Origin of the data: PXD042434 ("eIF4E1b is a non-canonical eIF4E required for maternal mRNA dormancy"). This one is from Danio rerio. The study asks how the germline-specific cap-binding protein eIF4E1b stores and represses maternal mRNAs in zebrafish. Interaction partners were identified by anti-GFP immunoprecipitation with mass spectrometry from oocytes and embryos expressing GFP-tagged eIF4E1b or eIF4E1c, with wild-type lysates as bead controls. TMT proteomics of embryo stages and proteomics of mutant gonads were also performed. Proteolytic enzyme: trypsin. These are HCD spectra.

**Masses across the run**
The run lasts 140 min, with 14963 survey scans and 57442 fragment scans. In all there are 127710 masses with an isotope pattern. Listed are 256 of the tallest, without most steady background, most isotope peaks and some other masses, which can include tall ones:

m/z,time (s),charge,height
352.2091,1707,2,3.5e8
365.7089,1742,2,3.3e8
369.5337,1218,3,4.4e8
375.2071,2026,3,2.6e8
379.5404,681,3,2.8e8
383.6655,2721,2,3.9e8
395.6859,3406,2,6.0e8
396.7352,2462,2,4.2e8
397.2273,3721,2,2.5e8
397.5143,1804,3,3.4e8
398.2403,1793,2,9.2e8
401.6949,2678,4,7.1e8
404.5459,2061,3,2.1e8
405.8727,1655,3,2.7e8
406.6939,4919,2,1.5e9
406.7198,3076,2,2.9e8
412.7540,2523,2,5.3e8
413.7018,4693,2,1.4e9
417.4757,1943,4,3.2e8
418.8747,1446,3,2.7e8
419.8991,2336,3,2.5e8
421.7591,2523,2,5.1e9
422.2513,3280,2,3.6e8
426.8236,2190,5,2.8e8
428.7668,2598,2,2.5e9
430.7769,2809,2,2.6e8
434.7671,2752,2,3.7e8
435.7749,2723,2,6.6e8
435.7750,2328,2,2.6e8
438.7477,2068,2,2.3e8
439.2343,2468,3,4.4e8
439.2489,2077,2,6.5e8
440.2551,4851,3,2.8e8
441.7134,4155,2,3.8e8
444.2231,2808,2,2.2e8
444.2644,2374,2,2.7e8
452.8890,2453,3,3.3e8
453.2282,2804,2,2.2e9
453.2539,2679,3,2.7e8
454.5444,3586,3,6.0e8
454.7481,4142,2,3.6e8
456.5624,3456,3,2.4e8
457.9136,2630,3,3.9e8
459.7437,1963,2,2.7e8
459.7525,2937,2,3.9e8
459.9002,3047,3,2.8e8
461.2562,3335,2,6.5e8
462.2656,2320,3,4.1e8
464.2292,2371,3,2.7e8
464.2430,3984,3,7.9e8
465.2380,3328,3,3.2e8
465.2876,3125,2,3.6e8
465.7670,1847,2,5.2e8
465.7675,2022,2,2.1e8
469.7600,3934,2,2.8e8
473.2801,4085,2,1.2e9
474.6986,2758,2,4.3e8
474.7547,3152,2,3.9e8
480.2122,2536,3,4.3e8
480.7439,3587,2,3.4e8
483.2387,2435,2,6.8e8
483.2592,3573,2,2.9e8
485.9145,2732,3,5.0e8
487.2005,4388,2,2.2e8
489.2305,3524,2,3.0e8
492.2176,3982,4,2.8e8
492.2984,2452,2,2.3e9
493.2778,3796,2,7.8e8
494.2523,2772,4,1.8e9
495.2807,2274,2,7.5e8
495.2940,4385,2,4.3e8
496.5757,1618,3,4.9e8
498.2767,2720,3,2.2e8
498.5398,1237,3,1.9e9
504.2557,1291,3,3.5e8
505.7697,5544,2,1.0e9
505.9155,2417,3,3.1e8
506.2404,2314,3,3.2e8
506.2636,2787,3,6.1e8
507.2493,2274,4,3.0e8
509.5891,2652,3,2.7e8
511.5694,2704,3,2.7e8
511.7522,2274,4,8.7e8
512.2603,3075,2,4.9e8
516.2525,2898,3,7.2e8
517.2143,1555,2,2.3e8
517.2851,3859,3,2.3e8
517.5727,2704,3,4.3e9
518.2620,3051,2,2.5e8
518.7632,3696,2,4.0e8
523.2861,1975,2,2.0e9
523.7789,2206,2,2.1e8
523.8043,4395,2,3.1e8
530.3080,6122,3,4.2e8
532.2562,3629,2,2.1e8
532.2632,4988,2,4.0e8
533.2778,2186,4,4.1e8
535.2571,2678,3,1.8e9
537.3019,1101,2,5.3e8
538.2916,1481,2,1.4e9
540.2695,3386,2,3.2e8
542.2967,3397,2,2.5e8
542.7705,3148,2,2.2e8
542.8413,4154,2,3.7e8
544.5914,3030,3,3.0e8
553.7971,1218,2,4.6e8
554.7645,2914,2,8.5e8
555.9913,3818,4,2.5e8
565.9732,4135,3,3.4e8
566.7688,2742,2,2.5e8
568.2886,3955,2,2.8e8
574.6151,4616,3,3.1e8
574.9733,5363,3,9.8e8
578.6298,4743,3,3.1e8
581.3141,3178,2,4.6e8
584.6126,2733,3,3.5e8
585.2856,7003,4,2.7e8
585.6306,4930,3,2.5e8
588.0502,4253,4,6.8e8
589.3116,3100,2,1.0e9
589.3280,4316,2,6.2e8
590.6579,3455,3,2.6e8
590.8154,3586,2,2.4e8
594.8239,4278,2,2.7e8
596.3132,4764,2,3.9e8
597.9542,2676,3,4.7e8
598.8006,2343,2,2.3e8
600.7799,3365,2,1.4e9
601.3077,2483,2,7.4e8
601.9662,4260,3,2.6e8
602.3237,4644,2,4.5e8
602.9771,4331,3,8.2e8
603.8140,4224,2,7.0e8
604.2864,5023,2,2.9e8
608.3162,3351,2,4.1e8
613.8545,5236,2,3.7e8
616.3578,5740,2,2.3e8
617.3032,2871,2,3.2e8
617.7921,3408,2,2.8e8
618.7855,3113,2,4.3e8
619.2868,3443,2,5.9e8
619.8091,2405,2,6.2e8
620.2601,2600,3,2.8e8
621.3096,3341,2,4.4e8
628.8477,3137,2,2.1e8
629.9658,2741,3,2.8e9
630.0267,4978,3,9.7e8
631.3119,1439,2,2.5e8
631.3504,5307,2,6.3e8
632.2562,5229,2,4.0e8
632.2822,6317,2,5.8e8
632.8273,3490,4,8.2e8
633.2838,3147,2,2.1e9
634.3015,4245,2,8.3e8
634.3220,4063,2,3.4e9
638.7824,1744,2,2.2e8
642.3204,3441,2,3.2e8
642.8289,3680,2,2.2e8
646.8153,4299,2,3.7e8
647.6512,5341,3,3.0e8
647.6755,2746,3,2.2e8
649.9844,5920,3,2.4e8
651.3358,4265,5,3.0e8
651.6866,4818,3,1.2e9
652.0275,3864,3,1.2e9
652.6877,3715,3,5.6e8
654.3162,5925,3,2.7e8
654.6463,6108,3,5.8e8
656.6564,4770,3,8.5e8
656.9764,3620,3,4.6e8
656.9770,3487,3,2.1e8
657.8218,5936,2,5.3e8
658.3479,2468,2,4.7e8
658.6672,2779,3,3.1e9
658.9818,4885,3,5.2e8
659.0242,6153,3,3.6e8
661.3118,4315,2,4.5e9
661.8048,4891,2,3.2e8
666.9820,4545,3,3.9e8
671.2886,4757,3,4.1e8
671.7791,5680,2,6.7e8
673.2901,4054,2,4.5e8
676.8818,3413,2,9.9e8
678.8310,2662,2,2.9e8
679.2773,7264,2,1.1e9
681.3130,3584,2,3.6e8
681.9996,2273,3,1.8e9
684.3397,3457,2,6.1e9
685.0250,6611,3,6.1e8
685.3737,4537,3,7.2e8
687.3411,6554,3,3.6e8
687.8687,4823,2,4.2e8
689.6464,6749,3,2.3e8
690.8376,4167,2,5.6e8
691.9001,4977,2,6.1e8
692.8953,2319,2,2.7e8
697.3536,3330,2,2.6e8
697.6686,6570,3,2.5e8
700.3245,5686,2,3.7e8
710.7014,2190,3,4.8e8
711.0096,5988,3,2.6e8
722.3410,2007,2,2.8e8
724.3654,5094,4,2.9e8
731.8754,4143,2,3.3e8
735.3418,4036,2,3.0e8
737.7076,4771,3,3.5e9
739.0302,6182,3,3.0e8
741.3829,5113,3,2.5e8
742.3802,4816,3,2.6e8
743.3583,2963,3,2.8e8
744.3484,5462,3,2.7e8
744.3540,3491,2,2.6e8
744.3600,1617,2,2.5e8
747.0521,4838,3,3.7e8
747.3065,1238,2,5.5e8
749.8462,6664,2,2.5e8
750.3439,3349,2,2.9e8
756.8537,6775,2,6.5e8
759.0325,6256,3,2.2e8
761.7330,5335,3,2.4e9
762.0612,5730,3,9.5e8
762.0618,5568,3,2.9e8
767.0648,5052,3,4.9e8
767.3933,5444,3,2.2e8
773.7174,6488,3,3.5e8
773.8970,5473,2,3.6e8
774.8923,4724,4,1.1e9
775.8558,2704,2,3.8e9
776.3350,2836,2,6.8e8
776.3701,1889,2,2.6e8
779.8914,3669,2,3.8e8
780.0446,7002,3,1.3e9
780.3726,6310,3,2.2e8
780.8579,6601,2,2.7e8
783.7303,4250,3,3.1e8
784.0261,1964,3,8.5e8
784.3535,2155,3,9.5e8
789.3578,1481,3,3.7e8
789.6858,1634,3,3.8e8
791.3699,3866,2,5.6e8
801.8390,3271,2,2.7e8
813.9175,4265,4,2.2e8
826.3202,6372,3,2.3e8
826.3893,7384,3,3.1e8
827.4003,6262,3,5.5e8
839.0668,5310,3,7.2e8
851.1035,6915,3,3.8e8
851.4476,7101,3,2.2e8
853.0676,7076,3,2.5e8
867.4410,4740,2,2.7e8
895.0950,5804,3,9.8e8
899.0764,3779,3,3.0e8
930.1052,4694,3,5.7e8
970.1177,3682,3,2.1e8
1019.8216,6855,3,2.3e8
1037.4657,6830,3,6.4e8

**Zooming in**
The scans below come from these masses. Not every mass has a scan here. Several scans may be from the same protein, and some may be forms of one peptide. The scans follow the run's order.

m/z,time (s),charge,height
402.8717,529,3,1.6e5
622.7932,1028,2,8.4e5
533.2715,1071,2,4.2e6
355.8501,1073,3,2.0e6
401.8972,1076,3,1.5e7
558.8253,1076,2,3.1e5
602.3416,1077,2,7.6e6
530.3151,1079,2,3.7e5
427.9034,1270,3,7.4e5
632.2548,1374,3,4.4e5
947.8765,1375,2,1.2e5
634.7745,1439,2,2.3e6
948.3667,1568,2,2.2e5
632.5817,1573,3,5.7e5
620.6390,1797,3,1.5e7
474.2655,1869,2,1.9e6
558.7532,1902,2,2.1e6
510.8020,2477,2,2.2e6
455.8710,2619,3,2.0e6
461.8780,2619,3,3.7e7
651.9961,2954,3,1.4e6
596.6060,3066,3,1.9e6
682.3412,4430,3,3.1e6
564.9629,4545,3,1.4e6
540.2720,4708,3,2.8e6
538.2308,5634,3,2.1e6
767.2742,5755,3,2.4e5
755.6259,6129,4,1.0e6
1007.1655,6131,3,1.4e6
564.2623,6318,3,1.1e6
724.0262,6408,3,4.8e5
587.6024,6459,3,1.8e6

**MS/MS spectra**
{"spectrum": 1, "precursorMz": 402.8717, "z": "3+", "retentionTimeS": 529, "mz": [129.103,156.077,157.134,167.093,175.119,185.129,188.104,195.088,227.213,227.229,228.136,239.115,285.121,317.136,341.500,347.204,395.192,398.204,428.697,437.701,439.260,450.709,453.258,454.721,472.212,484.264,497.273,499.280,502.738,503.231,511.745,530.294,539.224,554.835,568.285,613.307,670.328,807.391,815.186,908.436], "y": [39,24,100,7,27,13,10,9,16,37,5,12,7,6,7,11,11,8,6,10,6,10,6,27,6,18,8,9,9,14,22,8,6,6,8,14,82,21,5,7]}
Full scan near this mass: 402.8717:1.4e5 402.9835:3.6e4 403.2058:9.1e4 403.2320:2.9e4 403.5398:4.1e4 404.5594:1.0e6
Best hit: ALNTHGEHTAR
Probability correct: 99%
Annotated peaks:
* 157.134 = a2
* 167.093 = internal HG-28
* 175.119 = y1
* 185.129 = b2
* 195.088 = internal HG
* 228.136 = internal LN
* 239.115 = internal TH
* 341.500 = y9(3+)
* 347.204 = y3
* 395.192 = y7-18(2+)
* 454.721 = y8(2+)
* 484.264 = y4
* 502.738 = y9-18(2+)
* 503.231 = y9-17(2+)
* 511.745 = y9(2+)
* 568.285 = y10(2+)
* 613.307 = y5
* 670.328 = y6
* 807.391 = y7
* 908.436 = y8

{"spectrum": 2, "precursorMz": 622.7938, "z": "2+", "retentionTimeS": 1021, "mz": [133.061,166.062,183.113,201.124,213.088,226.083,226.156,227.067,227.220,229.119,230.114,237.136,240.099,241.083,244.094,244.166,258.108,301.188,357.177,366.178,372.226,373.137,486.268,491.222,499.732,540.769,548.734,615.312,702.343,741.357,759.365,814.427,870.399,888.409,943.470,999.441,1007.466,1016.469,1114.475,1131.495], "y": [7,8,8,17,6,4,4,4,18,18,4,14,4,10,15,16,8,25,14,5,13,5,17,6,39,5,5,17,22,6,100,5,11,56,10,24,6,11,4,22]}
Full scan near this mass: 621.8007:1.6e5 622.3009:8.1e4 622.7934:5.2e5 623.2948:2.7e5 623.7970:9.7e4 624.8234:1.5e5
Best hit: LDQEGSENAGPK
Probability correct: 99%
Annotated peaks:
* 201.124 = a2
* 226.156 = y2-18
* 229.119 = b2
* 230.114 = internal QE-28
* 240.099 = internal QE-18
* 244.094 = internal DQ
* 244.166 = y2
* 258.108 = internal QE
* 301.188 = y3
* 357.177 = b3
* 372.226 = y4
* 373.137 = internal DQE
* 486.268 = y5
* 499.732 = y10-18(2+)
* 615.312 = y6
* 702.343 = y7
* 741.357 = y8-18
* 759.365 = y8
* 870.399 = y9-18
* 888.409 = y9
* 999.441 = y10-17
* 1016.469 = y10
* 1114.475 = y11-17
* 1131.495 = y11

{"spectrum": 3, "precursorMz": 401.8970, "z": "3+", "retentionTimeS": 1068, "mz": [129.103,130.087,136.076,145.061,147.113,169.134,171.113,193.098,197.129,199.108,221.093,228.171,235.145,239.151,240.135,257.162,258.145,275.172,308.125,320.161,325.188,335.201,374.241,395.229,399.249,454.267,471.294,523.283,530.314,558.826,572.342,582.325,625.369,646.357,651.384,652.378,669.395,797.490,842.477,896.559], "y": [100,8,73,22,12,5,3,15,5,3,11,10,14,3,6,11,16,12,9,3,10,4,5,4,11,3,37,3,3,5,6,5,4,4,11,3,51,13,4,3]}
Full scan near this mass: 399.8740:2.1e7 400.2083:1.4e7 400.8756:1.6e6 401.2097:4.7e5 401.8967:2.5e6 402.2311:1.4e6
Best hit: SGYVKPTPVQK
Probability correct: 99%
Annotated peaks:
* 129.103 = y1-18
* 130.087 = y1-17
* 136.076 = Y immonium
* 145.061 = b2
* 147.113 = y1
* 169.134 = internal PV-28
* 171.113 = internal PT-28
* 193.098 = internal GY-28
* 197.129 = internal PV
* 199.108 = internal PT
* 221.093 = internal GY
* 228.171 = internal VK
* 257.162 = y2-18
* 258.145 = y2-17
* 275.172 = y2
* 308.125 = b3
* 320.161 = internal GYV
* 325.188 = internal PVQ
* 335.201 = y6(2+)
* 374.241 = y3
* 395.229 = internal PTPV
* 399.249 = y7(2+)
* 454.267 = y4-17
* 471.294 = y4
* 530.314 = y9(2+)
* 558.826 = y10(2+)
* 572.342 = y5
* 651.384 = y6-18
* 669.395 = y6
* 797.490 = y7
* 896.559 = y8

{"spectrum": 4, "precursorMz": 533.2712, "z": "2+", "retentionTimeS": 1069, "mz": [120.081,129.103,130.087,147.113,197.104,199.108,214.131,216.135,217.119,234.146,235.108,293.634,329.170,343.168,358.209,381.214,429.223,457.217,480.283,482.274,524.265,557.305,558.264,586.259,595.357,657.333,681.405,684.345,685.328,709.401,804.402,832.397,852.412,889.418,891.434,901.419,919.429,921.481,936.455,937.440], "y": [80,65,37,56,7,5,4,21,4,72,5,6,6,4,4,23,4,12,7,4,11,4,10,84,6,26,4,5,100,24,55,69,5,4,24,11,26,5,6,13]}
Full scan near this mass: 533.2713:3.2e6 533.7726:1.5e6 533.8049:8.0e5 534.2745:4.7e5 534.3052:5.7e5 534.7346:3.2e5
Best hit: GRNEEVFSK
Probability correct: 99%
Annotated peaks:
* 120.081 = F immonium
* 129.103 = y1-18
* 130.087 = y1-17
* 147.113 = y1
* 197.104 = b2-17
* 214.131 = b2
* 216.135 = y2-18
* 217.119 = y2-17
* 234.146 = y2
* 235.108 = internal FS
* 293.634 = b5(2+)
* 343.168 = b6(2+)
* 381.214 = y3
* 429.223 = a4
* 457.217 = b4
* 480.283 = y4
* 524.265 = prec-18(2+)
* 558.264 = a5
* 586.259 = b5
* 657.333 = a6
* 685.328 = b6
* 804.402 = a7
* 832.397 = b7
* 852.412 = y7
* 891.434 = a8
* 901.419 = b8-18
* 919.429 = b8
Likely co-fragmented peptide: RPEVLNPNK (2+, m/z 533.80): y3 358.209, b4 482.274, b5 595.357, b6 709.401

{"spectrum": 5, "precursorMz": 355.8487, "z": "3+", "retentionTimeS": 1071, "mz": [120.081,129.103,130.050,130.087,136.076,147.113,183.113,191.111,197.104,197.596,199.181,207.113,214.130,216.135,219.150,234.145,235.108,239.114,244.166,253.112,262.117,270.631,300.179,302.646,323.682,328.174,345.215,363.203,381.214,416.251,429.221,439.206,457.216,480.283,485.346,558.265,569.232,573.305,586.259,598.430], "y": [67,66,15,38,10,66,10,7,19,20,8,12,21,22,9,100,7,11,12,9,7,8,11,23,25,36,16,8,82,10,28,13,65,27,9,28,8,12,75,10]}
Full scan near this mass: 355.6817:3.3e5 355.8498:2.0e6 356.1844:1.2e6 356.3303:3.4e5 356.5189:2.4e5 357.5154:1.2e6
The same neutral mass as scan 4, at another charge and at about the same time. Shared peaks include that scan's b2, b4, b5, y1, y2, y3 and y4.
Best hit: GRNEEVFSK
Probability correct: 99%
Annotated peaks:
* 120.081 = F immonium
* 129.103 = y1-18
* 130.087 = y1-17
* 147.113 = y1
* 191.111 = y3(2+)
* 197.104 = b2-17
* 207.113 = internal FS-28
* 214.130 = b2
* 216.135 = y2-18
* 234.145 = y2
* 235.108 = internal FS
* 300.179 = a3
* 328.174 = b3
* 363.203 = y3-18
* 381.214 = y3
* 429.221 = a4
* 439.206 = b4-18
* 457.216 = b4
* 480.283 = y4
* 558.265 = a5
* 569.232 = b5-17
* 586.259 = b5

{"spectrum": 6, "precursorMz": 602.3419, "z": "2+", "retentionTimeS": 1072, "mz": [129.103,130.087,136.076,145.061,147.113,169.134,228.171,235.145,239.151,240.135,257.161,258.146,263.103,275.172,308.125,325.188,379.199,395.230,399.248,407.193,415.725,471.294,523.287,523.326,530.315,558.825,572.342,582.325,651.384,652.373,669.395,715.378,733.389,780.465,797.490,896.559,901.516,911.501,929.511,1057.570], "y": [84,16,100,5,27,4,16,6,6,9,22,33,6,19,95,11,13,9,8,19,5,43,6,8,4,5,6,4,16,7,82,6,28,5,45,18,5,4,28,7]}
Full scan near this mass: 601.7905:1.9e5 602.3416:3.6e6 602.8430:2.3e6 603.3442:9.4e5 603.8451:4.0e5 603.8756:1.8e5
Same neutral mass as scan 3, at another charge and at about the same time. Recurring here: that scan's y4, y5, y6, y7, y7(2+), y8, y9(2+) and y10(2+).
Best hit: SGYVKPTPVQK
Probability correct: 99%
Annotated peaks:
* 129.103 = y1-18
* 130.087 = y1-17
* 136.076 = Y immonium
* 145.061 = b2
* 147.113 = y1
* 228.171 = internal VK
* 257.161 = y2-18
* 258.146 = y2-17
* 275.172 = y2
* 308.125 = b3
* 325.188 = internal PVQ
* 379.199 = a4
* 395.230 = internal PTPV
* 399.248 = y7(2+)
* 407.193 = b4
* 415.725 = b8(2+)
* 471.294 = y4
* 523.287 = internal PTPVQ
* 530.315 = y9(2+)
* 558.825 = y10(2+)
* 572.342 = y5
* 651.384 = y6-18
* 652.373 = y6-17
* 669.395 = y6
* 715.378 = b7-18
* 733.389 = b7
* 780.465 = y7-17
* 797.490 = y7
* 896.559 = y8
* 901.516 = a9
* 911.501 = b9-18
* 929.511 = b9
* 1057.570 = b10

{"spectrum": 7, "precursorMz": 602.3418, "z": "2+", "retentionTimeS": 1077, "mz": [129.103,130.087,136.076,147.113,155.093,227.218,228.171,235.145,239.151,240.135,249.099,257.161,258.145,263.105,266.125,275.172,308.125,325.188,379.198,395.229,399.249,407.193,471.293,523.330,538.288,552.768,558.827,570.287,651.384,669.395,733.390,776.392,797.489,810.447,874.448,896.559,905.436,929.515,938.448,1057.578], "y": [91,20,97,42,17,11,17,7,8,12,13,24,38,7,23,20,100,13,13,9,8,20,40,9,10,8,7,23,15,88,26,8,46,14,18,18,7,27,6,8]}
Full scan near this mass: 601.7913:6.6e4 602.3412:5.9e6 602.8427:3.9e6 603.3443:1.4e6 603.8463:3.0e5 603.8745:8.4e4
The same neutral mass as scan 3, at another charge and at about the same time. Shared peaks include that scan's y1, y2, y4, y6, y7, y7(2+), y8 and y10(2+).
Best hit: SGYVKPTPVQK
Probability correct: 99%
Annotated peaks:
* 129.103 = y1-18
* 130.087 = y1-17
* 136.076 = Y immonium
* 147.113 = y1
* 228.171 = internal VK
* 257.161 = y2-18
* 258.145 = y2-17
* 275.172 = y2
* 308.125 = b3
* 325.188 = internal PVQ
* 379.198 = a4
* 395.229 = internal PTPV
* 399.249 = y7(2+)
* 407.193 = b4
* 471.293 = y4
* 558.827 = y10(2+)
* 651.384 = y6-18
* 669.395 = y6
* 733.390 = b7
* 797.489 = y7
* 896.559 = y8
* 929.515 = b9
* 1057.578 = b10

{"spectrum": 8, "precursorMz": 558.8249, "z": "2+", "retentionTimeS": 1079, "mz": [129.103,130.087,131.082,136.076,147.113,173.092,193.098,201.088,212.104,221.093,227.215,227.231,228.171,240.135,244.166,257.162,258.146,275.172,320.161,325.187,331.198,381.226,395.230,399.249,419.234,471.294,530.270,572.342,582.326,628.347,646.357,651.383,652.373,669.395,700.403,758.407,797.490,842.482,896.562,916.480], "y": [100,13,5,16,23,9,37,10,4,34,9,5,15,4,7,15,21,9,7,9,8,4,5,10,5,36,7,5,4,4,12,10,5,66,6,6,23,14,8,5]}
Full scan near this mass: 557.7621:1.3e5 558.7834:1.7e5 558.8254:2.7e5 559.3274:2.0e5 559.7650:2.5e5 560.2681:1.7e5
Compared with scan 7, this peptide measures about 87.03 Da lighter. The two peak together, so the shorter may have broken off the longer in the ion source. Recurring here: scan 7's y1, y2, y4, y6, y7, y7(2+) and y8. Moved by the same mass: scan 7's b3 to 221.093 (b2 here), b4 to 320.161 (b3 here), b7 to 646.357 (b6 here), b9 to 842.482 (b8 here).
Best hit: GYVKPTPVQK
Probability correct: 99%
Annotated peaks:
* 129.103 = y1-18
* 130.087 = y1-17
* 136.076 = Y immonium
* 147.113 = y1
* 193.098 = a2
* 221.093 = b2
* 228.171 = internal VK
* 257.162 = y2-18
* 258.146 = y2-17
* 275.172 = y2
* 320.161 = b3
* 325.187 = internal PVQ
* 395.230 = internal PTPV
* 399.249 = y7(2+)
* 471.294 = y4
* 572.342 = y5
* 628.347 = b6-18
* 646.357 = b6
* 651.383 = y6-18
* 652.373 = y6-17
* 669.395 = y6
* 797.490 = y7
* 842.482 = b8
* 896.562 = y8

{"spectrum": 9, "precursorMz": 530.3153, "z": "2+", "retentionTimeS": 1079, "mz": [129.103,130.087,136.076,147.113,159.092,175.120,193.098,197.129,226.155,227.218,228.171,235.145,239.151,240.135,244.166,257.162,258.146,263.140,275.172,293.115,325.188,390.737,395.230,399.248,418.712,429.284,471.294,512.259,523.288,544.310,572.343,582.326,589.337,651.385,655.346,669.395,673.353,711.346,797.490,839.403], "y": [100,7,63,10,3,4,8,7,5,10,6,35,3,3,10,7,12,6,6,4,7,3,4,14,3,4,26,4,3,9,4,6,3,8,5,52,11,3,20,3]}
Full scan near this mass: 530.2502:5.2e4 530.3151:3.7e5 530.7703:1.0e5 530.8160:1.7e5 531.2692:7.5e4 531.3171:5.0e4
Compared with scan 8, this peptide measures about 57.02 Da lighter. Shared peaks include scan 8's y1, y2, y4, y5, y6, y7 and y7(2+). Moved by the same mass: that scan's b3 to 263.140 (b2 here), b6 to 589.337 (b5 here).
Best hit: YVKPTPVQK
Probability correct: 99%
Annotated peaks:
* 129.103 = y1-18
* 130.087 = y1-17
* 136.076 = Y immonium
* 147.113 = y1
* 197.129 = internal PV
* 226.155 = internal KP
* 228.171 = internal VK
* 235.145 = a2
* 257.162 = y2-18
* 258.146 = y2-17
* 263.140 = b2
* 275.172 = y2
* 325.188 = internal PVQ
* 390.737 = y7-17(2+)
* 395.230 = internal PTPV
* 399.248 = y7(2+)
* 471.294 = y4
* 523.288 = internal PTPVQ
* 572.343 = y5
* 589.337 = b5
* 651.385 = y6-18
* 669.395 = y6
* 797.490 = y7

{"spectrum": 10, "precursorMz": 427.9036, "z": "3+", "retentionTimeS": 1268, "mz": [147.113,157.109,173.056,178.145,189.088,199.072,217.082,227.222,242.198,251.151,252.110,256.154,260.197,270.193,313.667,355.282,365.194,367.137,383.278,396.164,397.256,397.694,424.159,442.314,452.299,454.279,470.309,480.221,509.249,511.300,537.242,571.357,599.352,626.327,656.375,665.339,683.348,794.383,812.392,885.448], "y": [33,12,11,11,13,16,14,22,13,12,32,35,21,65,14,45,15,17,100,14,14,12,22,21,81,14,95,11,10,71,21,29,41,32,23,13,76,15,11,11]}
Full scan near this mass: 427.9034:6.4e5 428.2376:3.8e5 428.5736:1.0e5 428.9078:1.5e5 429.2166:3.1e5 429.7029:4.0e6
Best hit: RLISEGDGGHLK
Probability correct: 99%
Annotated peaks:
* 147.113 = y1
* 173.056 = internal GD
* 189.088 = internal SE-28
* 199.072 = internal SE-18
* 217.082 = internal SE
* 242.198 = a2
* 251.151 = internal HL
* 252.110 = internal GGH
* 256.154 = y5(2+)
* 260.197 = y2
* 270.193 = b2
* 313.667 = y6(2+)
* 355.282 = a3
* 365.194 = internal GGHL
* 367.137 = internal DGGH
* 383.278 = b3
* 397.256 = y3
* 397.694 = y8-18(2+)
* 442.314 = a4
* 452.299 = b4-18
* 454.279 = y4
* 470.309 = b4
* 511.300 = y5
* 571.357 = a5
* 599.352 = b5
* 626.327 = y6
* 656.375 = b6
* 665.339 = y7-18
* 683.348 = y7
* 794.383 = y8-18
* 812.392 = y8
* 885.448 = b9

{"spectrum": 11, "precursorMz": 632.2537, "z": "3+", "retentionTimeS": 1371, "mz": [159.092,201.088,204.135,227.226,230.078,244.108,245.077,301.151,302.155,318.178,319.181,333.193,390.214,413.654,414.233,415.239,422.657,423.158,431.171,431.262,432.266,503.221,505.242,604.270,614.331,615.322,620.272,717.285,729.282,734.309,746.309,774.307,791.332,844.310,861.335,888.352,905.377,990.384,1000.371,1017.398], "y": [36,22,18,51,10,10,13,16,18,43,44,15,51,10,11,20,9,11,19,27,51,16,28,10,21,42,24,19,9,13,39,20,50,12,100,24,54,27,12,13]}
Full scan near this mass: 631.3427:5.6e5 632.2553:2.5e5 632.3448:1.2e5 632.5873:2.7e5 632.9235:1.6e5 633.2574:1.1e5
Best hit: SGSRDENDENGNDDGWK
Probability correct: 99%
Annotated peaks:
* 159.092 = W immonium
* 230.078 = internal ND
* 244.108 = internal GW
* 245.077 = internal DE
* 333.193 = y2
* 390.214 = y3
* 422.657 = b8-17(2+)
* 431.171 = b8(2+)
* 503.221 = b5
* 505.242 = y4
* 620.272 = y5
* 717.285 = y6-17
* 729.282 = b7-17
* 734.309 = y6
* 746.309 = b7
* 774.307 = y7-17
* 791.332 = y7
* 844.310 = b8-17
* 861.335 = b8
* 888.352 = y8-17
* 905.377 = y8
* 990.384 = b9
* 1017.398 = y9-17

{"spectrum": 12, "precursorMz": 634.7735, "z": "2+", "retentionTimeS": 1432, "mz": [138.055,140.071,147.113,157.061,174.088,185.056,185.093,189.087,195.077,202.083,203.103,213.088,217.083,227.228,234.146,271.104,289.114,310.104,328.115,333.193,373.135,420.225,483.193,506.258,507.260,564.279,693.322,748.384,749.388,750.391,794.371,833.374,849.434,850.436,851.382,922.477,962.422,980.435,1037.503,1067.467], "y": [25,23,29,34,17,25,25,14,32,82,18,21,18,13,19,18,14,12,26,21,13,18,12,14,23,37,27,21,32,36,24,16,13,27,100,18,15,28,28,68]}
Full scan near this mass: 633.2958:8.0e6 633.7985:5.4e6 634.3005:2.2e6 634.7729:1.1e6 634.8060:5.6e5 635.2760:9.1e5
Best hit: SNSEGTEGSSWK
Probability correct: 99%
Annotated peaks:
* 147.113 = y1
* 174.088 = a2
* 185.056 = b2-17
* 189.087 = internal SE-28
* 202.083 = b2
* 217.083 = internal SE
* 271.104 = b3-18
* 289.114 = b3
* 333.193 = y2
* 420.225 = y3
* 507.260 = y4
* 564.279 = y5
* 693.322 = y6
* 794.371 = y7
* 833.374 = y8-18
* 962.422 = y9-18
* 980.435 = y9
* 1067.467 = y10

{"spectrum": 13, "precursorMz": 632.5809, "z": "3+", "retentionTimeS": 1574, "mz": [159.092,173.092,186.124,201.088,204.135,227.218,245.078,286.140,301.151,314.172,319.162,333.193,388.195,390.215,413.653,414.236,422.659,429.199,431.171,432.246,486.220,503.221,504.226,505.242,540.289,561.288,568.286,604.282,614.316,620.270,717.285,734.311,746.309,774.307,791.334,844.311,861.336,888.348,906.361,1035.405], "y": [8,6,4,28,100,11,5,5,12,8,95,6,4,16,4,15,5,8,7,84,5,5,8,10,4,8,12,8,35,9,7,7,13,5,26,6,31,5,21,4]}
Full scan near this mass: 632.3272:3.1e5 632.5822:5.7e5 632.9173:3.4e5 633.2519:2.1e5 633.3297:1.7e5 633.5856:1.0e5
Compared with scan 11, the neutral mass is about 0.98 Da heavier. Recurring here: scan 11's b8, b8(2+), y2, y3, y4, y5, y6 and y7. Shifted by that mass: that scan's y8 to 906.361.
Best hit: SGSRDENDEN[Deamidated]GNDDGWK
Probability correct: 99%
Annotated peaks:
* 159.092 = W immonium
* 333.193 = y2
* 388.195 = b4
* 390.215 = y3
* 422.659 = b8-17(2+)
* 431.171 = b8(2+)
* 503.221 = b5
* 505.242 = y4
* 620.270 = y5
* 717.285 = y6-17
* 734.311 = y6
* 746.309 = b7
* 774.307 = y7-17
* 791.334 = y7
* 844.311 = b8-17
* 861.336 = b8
* 888.348 = y8-18
* 906.361 = y8
* 1035.405 = y9

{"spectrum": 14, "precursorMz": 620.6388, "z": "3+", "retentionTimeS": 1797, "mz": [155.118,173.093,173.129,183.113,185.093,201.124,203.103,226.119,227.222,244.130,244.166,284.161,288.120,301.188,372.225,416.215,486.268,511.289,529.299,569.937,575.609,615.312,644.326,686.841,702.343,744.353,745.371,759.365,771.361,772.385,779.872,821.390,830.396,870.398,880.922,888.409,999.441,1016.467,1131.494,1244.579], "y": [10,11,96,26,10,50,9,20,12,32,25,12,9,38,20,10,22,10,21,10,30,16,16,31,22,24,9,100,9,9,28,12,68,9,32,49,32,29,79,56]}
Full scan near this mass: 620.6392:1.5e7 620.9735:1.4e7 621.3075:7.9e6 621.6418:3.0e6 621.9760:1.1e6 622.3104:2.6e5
Relative to scan 2, the neutral mass is about 615.32 Da heavier. Recurring here: scan 2's y4, y5, y6, y7, y8, y9, y10 and y11.
Best hit: VTTADKLDQEGSENAGPK
Probability correct: 99%
Annotated peaks:
* 173.093 = internal TA
* 173.129 = a2
* 183.113 = b2-18
* 185.093 = internal TT-18
* 201.124 = b2
* 203.103 = internal TT
* 226.119 = internal AGP
* 244.130 = internal DK
* 244.166 = y2
* 284.161 = b3-18
* 288.120 = internal TAD
* 301.188 = y3
* 372.225 = y4
* 416.215 = internal TADK
* 486.268 = y5
* 615.312 = y6
* 686.841 = y13(2+)
* 702.343 = y7
* 744.353 = y14(2+)
* 759.365 = y8
* 771.361 = b15-18(2+)
* 779.872 = y15(2+)
* 821.390 = y16-18(2+)
* 830.396 = y16(2+)
* 870.398 = y9-18
* 880.922 = y17(2+)
* 888.409 = y9
* 999.441 = y10-17
* 1016.467 = y10
* 1131.494 = y11
* 1244.579 = y12

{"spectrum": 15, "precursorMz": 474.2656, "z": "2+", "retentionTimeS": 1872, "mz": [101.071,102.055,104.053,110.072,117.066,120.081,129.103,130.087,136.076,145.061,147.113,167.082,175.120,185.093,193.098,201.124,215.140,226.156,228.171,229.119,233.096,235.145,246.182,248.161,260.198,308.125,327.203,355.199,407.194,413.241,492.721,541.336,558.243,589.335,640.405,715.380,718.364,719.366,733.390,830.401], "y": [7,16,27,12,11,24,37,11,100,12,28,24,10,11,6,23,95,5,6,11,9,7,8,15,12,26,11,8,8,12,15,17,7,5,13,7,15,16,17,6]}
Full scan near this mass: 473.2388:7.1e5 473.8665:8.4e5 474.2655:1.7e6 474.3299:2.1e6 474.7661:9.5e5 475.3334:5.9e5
Relative to scan 7, this peptide measures about 256.15 Da lighter. The peaks in common include that scan's b3, b4 and b7. Shifted by that mass: that scan's y4 to 215.140 (y2 here), y6 to 413.241 (y4 here), y7 to 541.336 (y5 here), y8 to 640.405 (y6 here).
Best hit: SGYVKPTPV
Probability correct: 99%
Annotated peaks:
* 117.066 = a2
* 136.076 = Y immonium
* 145.061 = b2
* 215.140 = y2
* 226.156 = internal KP
* 228.171 = internal VK
* 308.125 = b3
* 327.203 = internal KPT
* 407.194 = b4
* 413.241 = y4
* 541.336 = y5
* 640.405 = y6
* 715.380 = b7-18
* 733.390 = b7

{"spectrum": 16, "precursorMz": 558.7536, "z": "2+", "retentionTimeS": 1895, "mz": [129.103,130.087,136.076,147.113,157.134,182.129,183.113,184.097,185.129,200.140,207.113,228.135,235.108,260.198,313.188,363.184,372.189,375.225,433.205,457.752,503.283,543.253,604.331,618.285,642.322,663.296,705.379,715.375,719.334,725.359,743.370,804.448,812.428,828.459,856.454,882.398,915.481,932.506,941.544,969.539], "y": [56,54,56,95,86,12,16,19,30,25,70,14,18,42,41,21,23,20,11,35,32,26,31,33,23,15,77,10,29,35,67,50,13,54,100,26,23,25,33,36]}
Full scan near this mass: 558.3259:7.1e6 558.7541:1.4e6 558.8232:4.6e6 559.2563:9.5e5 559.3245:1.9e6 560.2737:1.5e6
Best hit: SFYTGGAGNDK
Probability correct: 99%
Annotated peaks:
* 129.103 = y1-18
* 130.087 = y1-17
* 136.076 = Y immonium
* 147.113 = y1
* 207.113 = a2
* 235.108 = b2
* 433.205 = y4
* 543.253 = y6-18
* 618.285 = y7
* 719.334 = y8
* 882.398 = y9
Likely co-fragmented peptide: REQEVTLLK (2+, m/z 558.33): y2 260.198, b5 642.322, b6 743.370, b7 856.454, b8 969.539

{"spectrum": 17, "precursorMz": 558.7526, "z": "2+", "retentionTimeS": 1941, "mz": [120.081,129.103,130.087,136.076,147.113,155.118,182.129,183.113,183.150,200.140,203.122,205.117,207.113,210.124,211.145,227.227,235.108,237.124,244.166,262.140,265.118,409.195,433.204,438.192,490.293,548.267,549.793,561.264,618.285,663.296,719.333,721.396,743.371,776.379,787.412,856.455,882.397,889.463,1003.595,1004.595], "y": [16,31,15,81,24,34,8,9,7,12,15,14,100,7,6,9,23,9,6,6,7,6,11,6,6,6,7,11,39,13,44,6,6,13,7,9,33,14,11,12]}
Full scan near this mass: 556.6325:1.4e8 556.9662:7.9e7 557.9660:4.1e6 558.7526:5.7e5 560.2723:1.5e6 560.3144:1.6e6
Same precursor as scan 16. The peaks in common include scan 16's b2, y1, y4, y7, y8 and y9.
Best hit: SFYTGGAGNDK
Probability correct: 99%
Annotated peaks:
* 120.081 = F immonium
* 129.103 = y1-18
* 130.087 = y1-17
* 136.076 = Y immonium
* 147.113 = y1
* 207.113 = a2
* 235.108 = b2
* 237.124 = internal YT-28
* 262.140 = y2
* 265.118 = internal YT
* 433.204 = y4
* 561.264 = y6
* 618.285 = y7
* 719.333 = y8
* 882.397 = y9

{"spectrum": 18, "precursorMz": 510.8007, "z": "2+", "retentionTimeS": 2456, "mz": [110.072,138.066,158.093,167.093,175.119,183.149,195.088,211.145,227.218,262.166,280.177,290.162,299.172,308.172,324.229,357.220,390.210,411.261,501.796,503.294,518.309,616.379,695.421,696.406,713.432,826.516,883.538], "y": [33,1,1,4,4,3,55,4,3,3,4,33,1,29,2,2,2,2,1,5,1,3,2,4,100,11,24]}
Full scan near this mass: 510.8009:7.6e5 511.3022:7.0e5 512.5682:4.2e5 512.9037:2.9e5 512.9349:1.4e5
Best hit: HGIPIISAGR
Probability correct: 99%
Annotated peaks:
* 110.072 = H immonium
* 158.093 = y1-17
* 167.093 = a2
* 175.119 = y1
* 183.149 = internal IP-28
* 195.088 = b2
* 211.145 = internal IP
* 280.177 = a3
* 290.162 = b3-18
* 308.172 = b3
* 324.229 = internal IPI
* 357.220 = y7(2+)
* 390.210 = y4
* 411.261 = internal PIIS
* 501.796 = prec-18(2+)
* 503.294 = y5
* 518.309 = b5
* 616.379 = y6
* 695.421 = y7-18
* 696.406 = y7-17
* 713.432 = y7
* 826.516 = y8
* 883.538 = y9

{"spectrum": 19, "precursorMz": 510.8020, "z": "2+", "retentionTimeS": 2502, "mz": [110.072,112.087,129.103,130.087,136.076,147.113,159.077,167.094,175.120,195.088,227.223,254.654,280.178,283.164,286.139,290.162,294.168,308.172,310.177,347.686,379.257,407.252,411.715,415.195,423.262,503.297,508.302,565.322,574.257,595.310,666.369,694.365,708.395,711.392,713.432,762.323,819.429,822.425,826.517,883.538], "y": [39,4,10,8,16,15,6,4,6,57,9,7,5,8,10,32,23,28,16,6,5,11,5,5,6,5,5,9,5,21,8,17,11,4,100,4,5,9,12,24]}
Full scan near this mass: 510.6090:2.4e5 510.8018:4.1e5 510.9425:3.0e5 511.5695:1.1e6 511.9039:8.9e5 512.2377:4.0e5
The same precursor as scan 18. The peaks in common include scan 18's b2, b3, y1, y5, y7, y8 and y9.
Best hit: HGIPIISAGR
Probability correct: 99%
Annotated peaks:
* 110.072 = H immonium
* 112.087 = R-17 immonium
* 159.077 = internal SA
* 167.094 = a2
* 175.120 = y1
* 195.088 = b2
* 280.178 = a3
* 290.162 = b3-18
* 308.172 = b3
* 503.297 = y5
* 713.432 = y7
* 826.517 = y8
* 883.538 = y9

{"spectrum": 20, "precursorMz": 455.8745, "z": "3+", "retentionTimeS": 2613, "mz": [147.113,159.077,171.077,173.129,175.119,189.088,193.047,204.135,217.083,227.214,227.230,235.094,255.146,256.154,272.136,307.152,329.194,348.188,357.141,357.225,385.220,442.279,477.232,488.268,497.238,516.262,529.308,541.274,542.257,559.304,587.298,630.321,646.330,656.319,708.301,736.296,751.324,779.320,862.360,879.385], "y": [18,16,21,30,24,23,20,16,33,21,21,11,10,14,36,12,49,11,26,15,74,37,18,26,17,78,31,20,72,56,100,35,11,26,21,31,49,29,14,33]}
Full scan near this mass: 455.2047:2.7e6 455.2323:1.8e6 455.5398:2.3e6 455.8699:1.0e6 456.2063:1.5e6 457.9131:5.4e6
Best hit: RDLMAC[+45.9877]AQT[-18.0106]GSGK
Probability correct: 35%
Other contenders: other - 65%
Annotated peaks:
* 147.113 = y1
* 204.135 = y2
* 272.136 = b2
* 307.152 = y7-17(2+)
* 348.188 = y4
* 357.225 = a3
* 385.220 = b3
* 488.268 = a4
* 516.262 = b4
* 541.274 = y6-18
* 542.257 = y6-17
* 559.304 = a5
* 587.298 = b5
* 630.321 = y7
* 708.301 = a6
* 736.296 = b6
* 779.320 = y8

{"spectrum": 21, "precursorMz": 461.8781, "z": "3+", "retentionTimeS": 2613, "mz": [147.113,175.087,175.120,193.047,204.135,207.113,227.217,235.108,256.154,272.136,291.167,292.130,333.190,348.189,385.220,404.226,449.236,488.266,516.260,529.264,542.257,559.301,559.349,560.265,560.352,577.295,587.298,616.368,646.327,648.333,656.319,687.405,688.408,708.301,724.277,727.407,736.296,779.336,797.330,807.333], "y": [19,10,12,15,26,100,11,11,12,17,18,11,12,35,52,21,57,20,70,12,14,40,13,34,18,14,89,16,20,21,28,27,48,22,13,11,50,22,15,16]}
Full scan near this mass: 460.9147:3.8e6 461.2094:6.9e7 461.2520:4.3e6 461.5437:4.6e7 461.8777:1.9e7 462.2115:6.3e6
Best hit: RDLMAC[+45.9877]AQTGSGK
Probability correct: 90%
Annotated peaks:
* 147.113 = y1
* 204.135 = y2
* 272.136 = b2
* 291.167 = y3
* 348.189 = y4
* 385.220 = b3
* 449.236 = y5
* 488.266 = a4
* 516.260 = b4
* 559.301 = a5
* 560.265 = y6-17
* 577.295 = y6
* 587.298 = b5
* 648.333 = y7
* 708.301 = a6
* 736.296 = b6
* 779.336 = a7
* 797.330 = y8
* 807.333 = b7

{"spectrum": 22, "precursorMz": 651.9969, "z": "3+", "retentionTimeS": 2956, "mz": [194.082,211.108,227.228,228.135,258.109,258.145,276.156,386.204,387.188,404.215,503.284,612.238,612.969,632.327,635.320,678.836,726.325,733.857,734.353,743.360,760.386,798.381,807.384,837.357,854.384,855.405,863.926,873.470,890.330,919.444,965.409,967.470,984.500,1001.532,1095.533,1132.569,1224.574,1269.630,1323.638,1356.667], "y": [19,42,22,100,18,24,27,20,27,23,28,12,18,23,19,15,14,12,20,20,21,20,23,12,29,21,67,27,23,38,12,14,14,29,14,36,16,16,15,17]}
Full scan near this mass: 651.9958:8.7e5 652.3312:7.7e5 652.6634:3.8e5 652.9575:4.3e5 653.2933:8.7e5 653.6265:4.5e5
Best hit: VQLEQSHMQLQEVQEK
Probability correct: 99%
Annotated peaks:
* 211.108 = b2-17
* 228.135 = b2
* 258.109 = internal EQ
* 258.145 = y2-18
* 276.156 = y2
* 386.204 = y3-18
* 387.188 = y3-17
* 404.215 = y3
* 503.284 = y4
* 632.327 = y5
* 635.320 = y10(2+)
* 678.836 = y11(2+)
* 733.857 = y12-18(2+)
* 734.353 = y12-17(2+)
* 743.360 = y6-17
* 760.386 = y6
* 798.381 = y13-18(2+)
* 807.384 = y13(2+)
* 863.926 = y14(2+)
* 873.470 = y7
* 919.444 = y15-17(2+)
* 984.500 = y8-17
* 1001.532 = y8
* 1132.569 = y9
* 1269.630 = y10
* 1356.667 = y11

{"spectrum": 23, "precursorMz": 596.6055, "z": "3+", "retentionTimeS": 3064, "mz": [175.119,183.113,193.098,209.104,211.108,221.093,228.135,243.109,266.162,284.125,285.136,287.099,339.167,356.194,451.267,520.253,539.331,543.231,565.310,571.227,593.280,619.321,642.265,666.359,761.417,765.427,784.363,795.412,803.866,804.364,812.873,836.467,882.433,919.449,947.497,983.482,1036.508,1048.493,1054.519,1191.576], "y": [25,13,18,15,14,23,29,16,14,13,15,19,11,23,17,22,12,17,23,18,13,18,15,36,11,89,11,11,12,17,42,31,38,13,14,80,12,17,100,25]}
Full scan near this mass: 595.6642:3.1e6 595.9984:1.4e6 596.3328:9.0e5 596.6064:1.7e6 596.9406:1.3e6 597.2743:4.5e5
Best hit: YGNDFHATSETNYIR
Probability correct: 99%
Annotated peaks:
* 175.119 = y1
* 193.098 = a2
* 209.104 = internal HA
* 221.093 = b2
* 285.136 = internal FH
* 287.099 = internal GND
* 451.267 = y3
* 565.310 = y4
* 666.359 = y5
* 784.363 = y13(2+)
* 803.866 = y14-18(2+)
* 804.364 = y14-17(2+)
* 812.873 = y14(2+)
* 882.433 = y7
* 983.482 = y8
* 1036.508 = y9-18
* 1054.519 = y9
* 1191.576 = y10

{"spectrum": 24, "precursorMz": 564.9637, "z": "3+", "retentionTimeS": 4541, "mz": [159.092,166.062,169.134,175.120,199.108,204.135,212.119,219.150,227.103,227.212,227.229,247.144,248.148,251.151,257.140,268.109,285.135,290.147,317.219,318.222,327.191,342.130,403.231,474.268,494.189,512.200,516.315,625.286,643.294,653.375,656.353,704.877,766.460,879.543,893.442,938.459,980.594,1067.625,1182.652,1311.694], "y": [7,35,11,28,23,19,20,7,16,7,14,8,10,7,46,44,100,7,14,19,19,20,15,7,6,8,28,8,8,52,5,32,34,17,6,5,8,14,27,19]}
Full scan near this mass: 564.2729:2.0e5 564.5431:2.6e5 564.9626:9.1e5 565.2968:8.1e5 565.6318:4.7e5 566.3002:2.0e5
Best hit: FHPEDSTLIHLIDR
Probability correct: 99%
Annotated peaks:
* 175.120 = y1
* 199.108 = internal PE-28
* 227.103 = internal PE
* 251.151 = internal IH
* 257.140 = a2
* 285.135 = b2
* 290.147 = y2
* 327.191 = y5(2+)
* 342.130 = internal PED
* 403.231 = y3
* 516.315 = y4
* 643.294 = internal PEDSTL
* 653.375 = y5
* 656.353 = y11(2+)
* 704.877 = y12(2+)
* 766.460 = y6
* 879.543 = y7
* 980.594 = y8
* 1067.625 = y9
* 1182.652 = y10
* 1311.694 = y11

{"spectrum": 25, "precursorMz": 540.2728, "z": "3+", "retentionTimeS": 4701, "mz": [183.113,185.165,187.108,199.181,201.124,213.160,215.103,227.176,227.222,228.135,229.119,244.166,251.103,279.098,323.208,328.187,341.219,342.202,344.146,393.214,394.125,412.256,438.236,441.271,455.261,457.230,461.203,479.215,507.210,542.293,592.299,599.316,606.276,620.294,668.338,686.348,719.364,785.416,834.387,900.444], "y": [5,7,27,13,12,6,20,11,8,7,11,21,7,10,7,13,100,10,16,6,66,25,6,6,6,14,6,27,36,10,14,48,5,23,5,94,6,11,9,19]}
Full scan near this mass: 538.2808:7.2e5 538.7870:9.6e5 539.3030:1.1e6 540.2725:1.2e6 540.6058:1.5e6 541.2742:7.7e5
Best hit: YDDILVDVSGSNPPK
Probability correct: 99%
Annotated peaks:
* 185.165 = internal LV-28
* 187.108 = internal VS
* 199.181 = internal IL-28
* 201.124 = internal DI-28
* 213.160 = internal LV
* 215.103 = internal VD
* 227.176 = internal IL
* 228.135 = y4(2+)
* 229.119 = internal DI
* 244.166 = y2
* 251.103 = a2
* 279.098 = b2
* 323.208 = y3-18
* 328.187 = internal LVD
* 341.219 = y3
* 342.202 = internal DIL
* 344.146 = internal DDI
* 393.214 = y8(2+)
* 394.125 = b3
* 438.236 = y4-17
* 441.271 = internal DILV
* 455.261 = y4
* 457.230 = internal DDIL
* 479.215 = a4
* 507.210 = b4
* 542.293 = y5
* 592.299 = a5
* 599.316 = y6
* 620.294 = b5
* 668.338 = y7-18
* 686.348 = y7
* 719.364 = b6
* 785.416 = y8
* 834.387 = b7
* 900.444 = y9

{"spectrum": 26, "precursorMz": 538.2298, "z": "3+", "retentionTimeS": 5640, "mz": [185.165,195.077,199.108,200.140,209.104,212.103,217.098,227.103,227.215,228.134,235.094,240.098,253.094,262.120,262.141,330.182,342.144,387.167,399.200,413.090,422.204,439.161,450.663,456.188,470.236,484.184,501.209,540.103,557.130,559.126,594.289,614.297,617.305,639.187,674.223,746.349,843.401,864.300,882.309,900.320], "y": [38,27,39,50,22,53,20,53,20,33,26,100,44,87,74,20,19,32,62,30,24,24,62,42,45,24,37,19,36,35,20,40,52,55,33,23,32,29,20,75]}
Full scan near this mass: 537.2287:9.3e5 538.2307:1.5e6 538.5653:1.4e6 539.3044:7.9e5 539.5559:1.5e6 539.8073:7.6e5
Best hit: unassigned

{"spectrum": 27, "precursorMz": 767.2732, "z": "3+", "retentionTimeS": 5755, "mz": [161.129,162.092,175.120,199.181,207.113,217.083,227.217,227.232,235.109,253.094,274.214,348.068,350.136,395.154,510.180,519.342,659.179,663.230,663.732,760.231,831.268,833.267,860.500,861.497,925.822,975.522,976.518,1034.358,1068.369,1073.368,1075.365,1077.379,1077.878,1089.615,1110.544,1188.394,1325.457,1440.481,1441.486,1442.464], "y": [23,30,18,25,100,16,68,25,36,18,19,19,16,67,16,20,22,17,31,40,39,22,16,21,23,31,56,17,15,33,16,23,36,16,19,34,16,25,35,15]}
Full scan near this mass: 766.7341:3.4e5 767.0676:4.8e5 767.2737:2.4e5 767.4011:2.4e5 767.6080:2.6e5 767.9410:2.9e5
Best hit: FSDTC[+45.9877]FLDHDNQATC[+45.9877]DAC[+45.9877]R
Probability correct: 90%
Annotated peaks:
* 175.120 = y1
* 207.113 = a2
* 217.083 = internal DT
* 235.109 = b2
* 253.094 = internal DH
* 350.136 = b3
* 395.154 = y3
* 510.180 = y4
* 659.179 = y5
* 663.230 = y11(2+)
* 760.231 = y6
* 831.268 = y7
* 1068.369 = y18-17(2+)
* 1073.368 = y9
* 1188.394 = y10
* 1325.457 = y11
* 1440.481 = y12
* 1441.486 = y12 iso1

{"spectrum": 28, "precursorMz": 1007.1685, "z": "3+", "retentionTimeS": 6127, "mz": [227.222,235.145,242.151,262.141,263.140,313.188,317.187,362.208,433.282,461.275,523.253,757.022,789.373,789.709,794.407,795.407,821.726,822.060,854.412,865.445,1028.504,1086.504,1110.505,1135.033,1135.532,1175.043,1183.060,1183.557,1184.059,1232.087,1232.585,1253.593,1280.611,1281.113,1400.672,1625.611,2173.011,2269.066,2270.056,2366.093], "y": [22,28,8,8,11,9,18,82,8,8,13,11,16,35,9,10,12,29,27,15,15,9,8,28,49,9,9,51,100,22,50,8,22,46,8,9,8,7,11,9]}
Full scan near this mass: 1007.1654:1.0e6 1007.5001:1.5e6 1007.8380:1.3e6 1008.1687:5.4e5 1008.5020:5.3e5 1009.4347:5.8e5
Best hit: VVYVPPPPPEEESSIFSHYATGINFDK
Probability correct: 90%
Annotated peaks:
* 262.141 = y2
* 362.208 = b3
* 433.282 = a4
* 461.275 = b4
* 523.253 = y4
* 794.407 = y7
* 865.445 = y8
* 1028.504 = y9
* 1183.060 = y21(2+)

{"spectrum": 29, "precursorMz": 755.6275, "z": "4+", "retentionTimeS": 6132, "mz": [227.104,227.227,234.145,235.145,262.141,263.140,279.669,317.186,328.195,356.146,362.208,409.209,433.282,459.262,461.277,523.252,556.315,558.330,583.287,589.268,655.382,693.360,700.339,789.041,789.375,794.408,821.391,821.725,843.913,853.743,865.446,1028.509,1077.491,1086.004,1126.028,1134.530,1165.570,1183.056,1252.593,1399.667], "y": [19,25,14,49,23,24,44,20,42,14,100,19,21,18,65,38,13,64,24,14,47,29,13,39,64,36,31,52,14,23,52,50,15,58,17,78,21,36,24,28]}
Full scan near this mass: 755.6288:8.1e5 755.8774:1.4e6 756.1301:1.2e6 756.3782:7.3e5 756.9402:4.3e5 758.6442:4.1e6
The same neutral mass as scan 28, at another charge and at about the same time. Recurring here: that scan's b3, b4, y2, y4, y7, y8, y9 and y21(2+).
Best hit: VVYVPPPPPEEESSIFSHYATGINFDK
Probability correct: 99%
Annotated peaks:
* 227.104 = internal PE
* 235.145 = internal VY-28
* 262.141 = y2
* 263.140 = internal VY
* 356.146 = internal PEE
* 362.208 = b3
* 409.209 = y3
* 433.282 = a4
* 459.262 = internal VYVP
* 461.277 = b4
* 523.252 = y4
* 558.330 = b5
* 583.287 = y10(2+)
* 655.382 = b6
* 693.360 = y6
* 700.339 = y12(2+)
* 789.041 = y21(3+)
* 789.375 = y21(3+) iso1
* 794.408 = y7
* 821.391 = y22(3+)
* 821.725 = y22(3+) iso1
* 843.913 = y15(2+)
* 853.743 = y23(3+)
* 865.446 = y8
* 1028.509 = y9
* 1077.491 = y19-17(2+)
* 1086.004 = y19(2+)
* 1134.530 = y20(2+)
* 1165.570 = y10
* 1183.056 = y21(2+)
* 1252.593 = y11
* 1399.667 = y12

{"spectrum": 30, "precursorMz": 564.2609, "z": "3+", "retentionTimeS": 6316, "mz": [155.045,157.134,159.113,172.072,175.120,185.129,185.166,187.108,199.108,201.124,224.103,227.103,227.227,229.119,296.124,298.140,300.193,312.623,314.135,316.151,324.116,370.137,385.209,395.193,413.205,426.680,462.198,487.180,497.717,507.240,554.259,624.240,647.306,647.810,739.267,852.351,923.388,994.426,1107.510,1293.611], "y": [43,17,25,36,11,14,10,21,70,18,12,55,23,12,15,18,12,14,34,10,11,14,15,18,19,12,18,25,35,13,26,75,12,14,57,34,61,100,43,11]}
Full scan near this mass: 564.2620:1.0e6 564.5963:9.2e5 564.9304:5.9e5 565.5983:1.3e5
Best hit: GNPESVIAAIDHYC[+45.9877]R
Probability correct: 90%
Annotated peaks:
* 155.045 = b2-17
* 157.134 = internal IA-28
* 159.113 = internal SV-28
* 172.072 = b2
* 175.120 = y1
* 185.129 = internal IA
* 187.108 = internal SV
* 199.108 = internal PE-28
* 201.124 = internal ID-28
* 227.103 = internal PE
* 229.119 = internal ID
* 296.124 = internal PES-18
* 298.140 = internal ESV-18
* 300.193 = internal SVI
* 312.623 = y4(2+)
* 314.135 = internal PES
* 316.151 = internal ESV
* 324.116 = y2
* 370.137 = y5(2+)
* 413.205 = internal PESV
* 426.680 = y6(2+)
* 462.198 = y7(2+)
* 487.180 = y3
* 497.717 = y8(2+)
* 507.240 = y13(3+)
* 554.259 = y9(2+)
* 624.240 = y4
* 647.306 = y11(2+)
* 647.810 = y11(2+) iso1
* 739.267 = y5
* 852.351 = y6
* 923.388 = y7
* 994.426 = y8
* 1107.510 = y9
* 1293.611 = y11

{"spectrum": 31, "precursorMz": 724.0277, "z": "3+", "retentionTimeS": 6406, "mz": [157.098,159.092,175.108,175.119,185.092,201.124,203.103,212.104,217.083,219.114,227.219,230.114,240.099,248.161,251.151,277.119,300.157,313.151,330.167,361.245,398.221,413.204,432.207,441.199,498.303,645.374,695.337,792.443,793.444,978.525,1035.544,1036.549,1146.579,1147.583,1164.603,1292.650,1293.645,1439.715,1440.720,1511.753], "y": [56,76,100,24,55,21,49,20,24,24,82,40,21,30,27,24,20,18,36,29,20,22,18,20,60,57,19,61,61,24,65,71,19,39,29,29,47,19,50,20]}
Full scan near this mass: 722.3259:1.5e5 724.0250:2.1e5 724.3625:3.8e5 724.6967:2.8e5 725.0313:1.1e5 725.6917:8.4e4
Best hit: TTQTDLAFEQGWFFHLTK
Probability correct: 99%
Annotated peaks:
* 159.092 = W immonium
* 175.108 = a2
* 185.092 = b2-18
* 203.103 = b2
* 212.104 = internal TQ-18
* 217.083 = internal TD
* 219.114 = internal AF
* 230.114 = internal TQ
* 248.161 = y2
* 251.151 = internal HL
* 277.119 = internal FE
* 300.157 = internal DLA
* 313.151 = b3-18
* 330.167 = internal TDL
* 361.245 = y3
* 398.221 = internal FHL
* 432.207 = b4
* 498.303 = y4
* 645.374 = y5
* 792.443 = y6
* 793.444 = y6 iso1
* 978.525 = y7
* 1035.544 = y8
* 1036.549 = y8 iso1
* 1146.579 = y9-17
* 1292.650 = y10
* 1439.715 = y11

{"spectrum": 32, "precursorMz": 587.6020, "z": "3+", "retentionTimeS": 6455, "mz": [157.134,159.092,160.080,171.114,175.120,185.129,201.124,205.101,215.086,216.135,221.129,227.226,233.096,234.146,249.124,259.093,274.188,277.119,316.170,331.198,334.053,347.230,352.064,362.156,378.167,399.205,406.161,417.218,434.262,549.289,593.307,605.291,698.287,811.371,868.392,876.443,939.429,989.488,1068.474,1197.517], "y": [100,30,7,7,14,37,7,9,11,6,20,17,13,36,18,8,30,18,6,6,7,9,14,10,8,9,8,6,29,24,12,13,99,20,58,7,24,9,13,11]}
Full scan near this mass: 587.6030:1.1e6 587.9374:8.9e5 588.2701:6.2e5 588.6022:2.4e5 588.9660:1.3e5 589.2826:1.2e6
Best hit: AIMTFEEAGLC[+45.9877]DSLSK
Probability correct: 90%
Annotated peaks:
* 157.134 = a2
* 171.114 = internal GL
* 185.129 = b2
* 201.124 = internal SL
* 205.101 = internal MT-28
* 215.086 = internal MT-18
* 216.135 = y2-18
* 221.129 = internal TF-28
* 233.096 = internal MT
* 234.146 = y2
* 249.124 = internal TF
* 259.093 = internal EE
* 277.119 = internal FE
* 316.170 = b3
* 334.053 = internal C[+45.9877]DS-18
* 347.230 = y3
* 352.064 = internal C[+45.9877]DS
* 378.167 = internal TFE
* 399.205 = b4-18
* 406.161 = internal FEE
* 417.218 = b4
* 434.262 = y4
* 549.289 = y5
* 698.287 = y6
* 811.371 = y7
* 868.392 = y8
* 939.429 = y9
* 1068.474 = y10
* 1197.517 = y11

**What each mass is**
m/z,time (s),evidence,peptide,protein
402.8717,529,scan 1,ALNTHGEHTAR,hspg2
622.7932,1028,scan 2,LDQEGSENAGPK,ddx4
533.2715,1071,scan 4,GRNEEVFSK,ddx4
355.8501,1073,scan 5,GRNEEVFSK,ddx4
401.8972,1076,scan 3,SGYVKPTPVQK,ddx4
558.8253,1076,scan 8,GYVKPTPVQK,ddx4
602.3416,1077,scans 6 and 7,SGYVKPTPVQK,ddx4
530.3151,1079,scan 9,YVKPTPVQK,ddx4
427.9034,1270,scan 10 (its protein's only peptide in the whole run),RLISEGDGGHLK,pdcd4b (rests on one peptide)
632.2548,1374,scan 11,SGSRDENDENGNDDGWK,ddx4
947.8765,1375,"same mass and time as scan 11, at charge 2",SGSRDENDENGNDDGWK,ddx4
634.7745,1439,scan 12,SNSEGTEGSSWK,ddx4
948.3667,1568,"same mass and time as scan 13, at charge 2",SGSRDENDEN[Deamidated]GNDDGWK,ddx4
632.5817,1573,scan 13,SGSRDENDEN[Deamidated]GNDDGWK,ddx4
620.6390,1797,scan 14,VTTADKLDQEGSENAGPK,ddx4
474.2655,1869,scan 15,SGYVKPTPV,ddx4
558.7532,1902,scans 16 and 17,SFYTGGAGNDK,ddx4
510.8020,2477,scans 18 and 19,HGIPIISAGR,ddx4
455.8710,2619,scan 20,RDLMAC[+45.9877]AQT[-18.0106]GSGK (only a guess),"ddx4, if the peptide is right"
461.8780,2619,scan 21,RDLMAC[+45.9877]AQTGSGK,ddx4
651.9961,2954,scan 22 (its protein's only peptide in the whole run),VQLEQSHMQLQEVQEK,golga2 (rests on one peptide)
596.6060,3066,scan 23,YGNDFHATSETNYIR,bco1
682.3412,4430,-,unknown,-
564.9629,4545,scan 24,FHPEDSTLIHLIDR,bco1
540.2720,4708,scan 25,YDDILVDVSGSNPPK,ddx4
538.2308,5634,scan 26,unknown,-
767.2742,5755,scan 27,FSDTC[+45.9877]FLDHDNQATC[+45.9877]DAC[+45.9877]R,hspg2
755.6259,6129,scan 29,VVYVPPPPPEEESSIFSHYATGINFDK,ddx4
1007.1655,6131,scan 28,VVYVPPPPPEEESSIFSHYATGINFDK,ddx4
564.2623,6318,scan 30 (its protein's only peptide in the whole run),GNPESVIAAIDHYC[+45.9877]R,comta (rests on one peptide)
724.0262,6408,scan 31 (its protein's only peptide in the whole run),TTQTDLAFEQGWFFHLTK,b2ml (rests on one peptide)
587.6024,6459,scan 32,AIMTFEEAGLC[+45.9877]DSLSK,ddx4

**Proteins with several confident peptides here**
- Scans 1 and 27: 2 peptides of Basement membrane-specific heparan sulfate proteoglycan core protein isoform X1 (hspg2, A0A8M9PWV8). These scans cover residues 827-845 and 2094-2104 of its 3701 residues.
- Scans 2, 3, 4, 5, 6, 7, 8, 9, 11, 12, 13, 14, 15, 16, 17, 18, 19, 21, 25, 28, 29 and 32: 15 peptides of Probable ATP-dependent RNA helicase DDX4 isoform X1 (ddx4, A0AC58GIH0). These scans cover residues 112-134, 191-207, 286-370 and 375-407 of its 796 residues. Scan 20 may belong here too.
- Scans 23 and 24: 2 peptides of Beta,beta-carotene 15,15'-dioxygenase isoform X1 (bco1, A0AC58G0K2). These scans cover residues 143-157 and 285-298 of its 528 residues.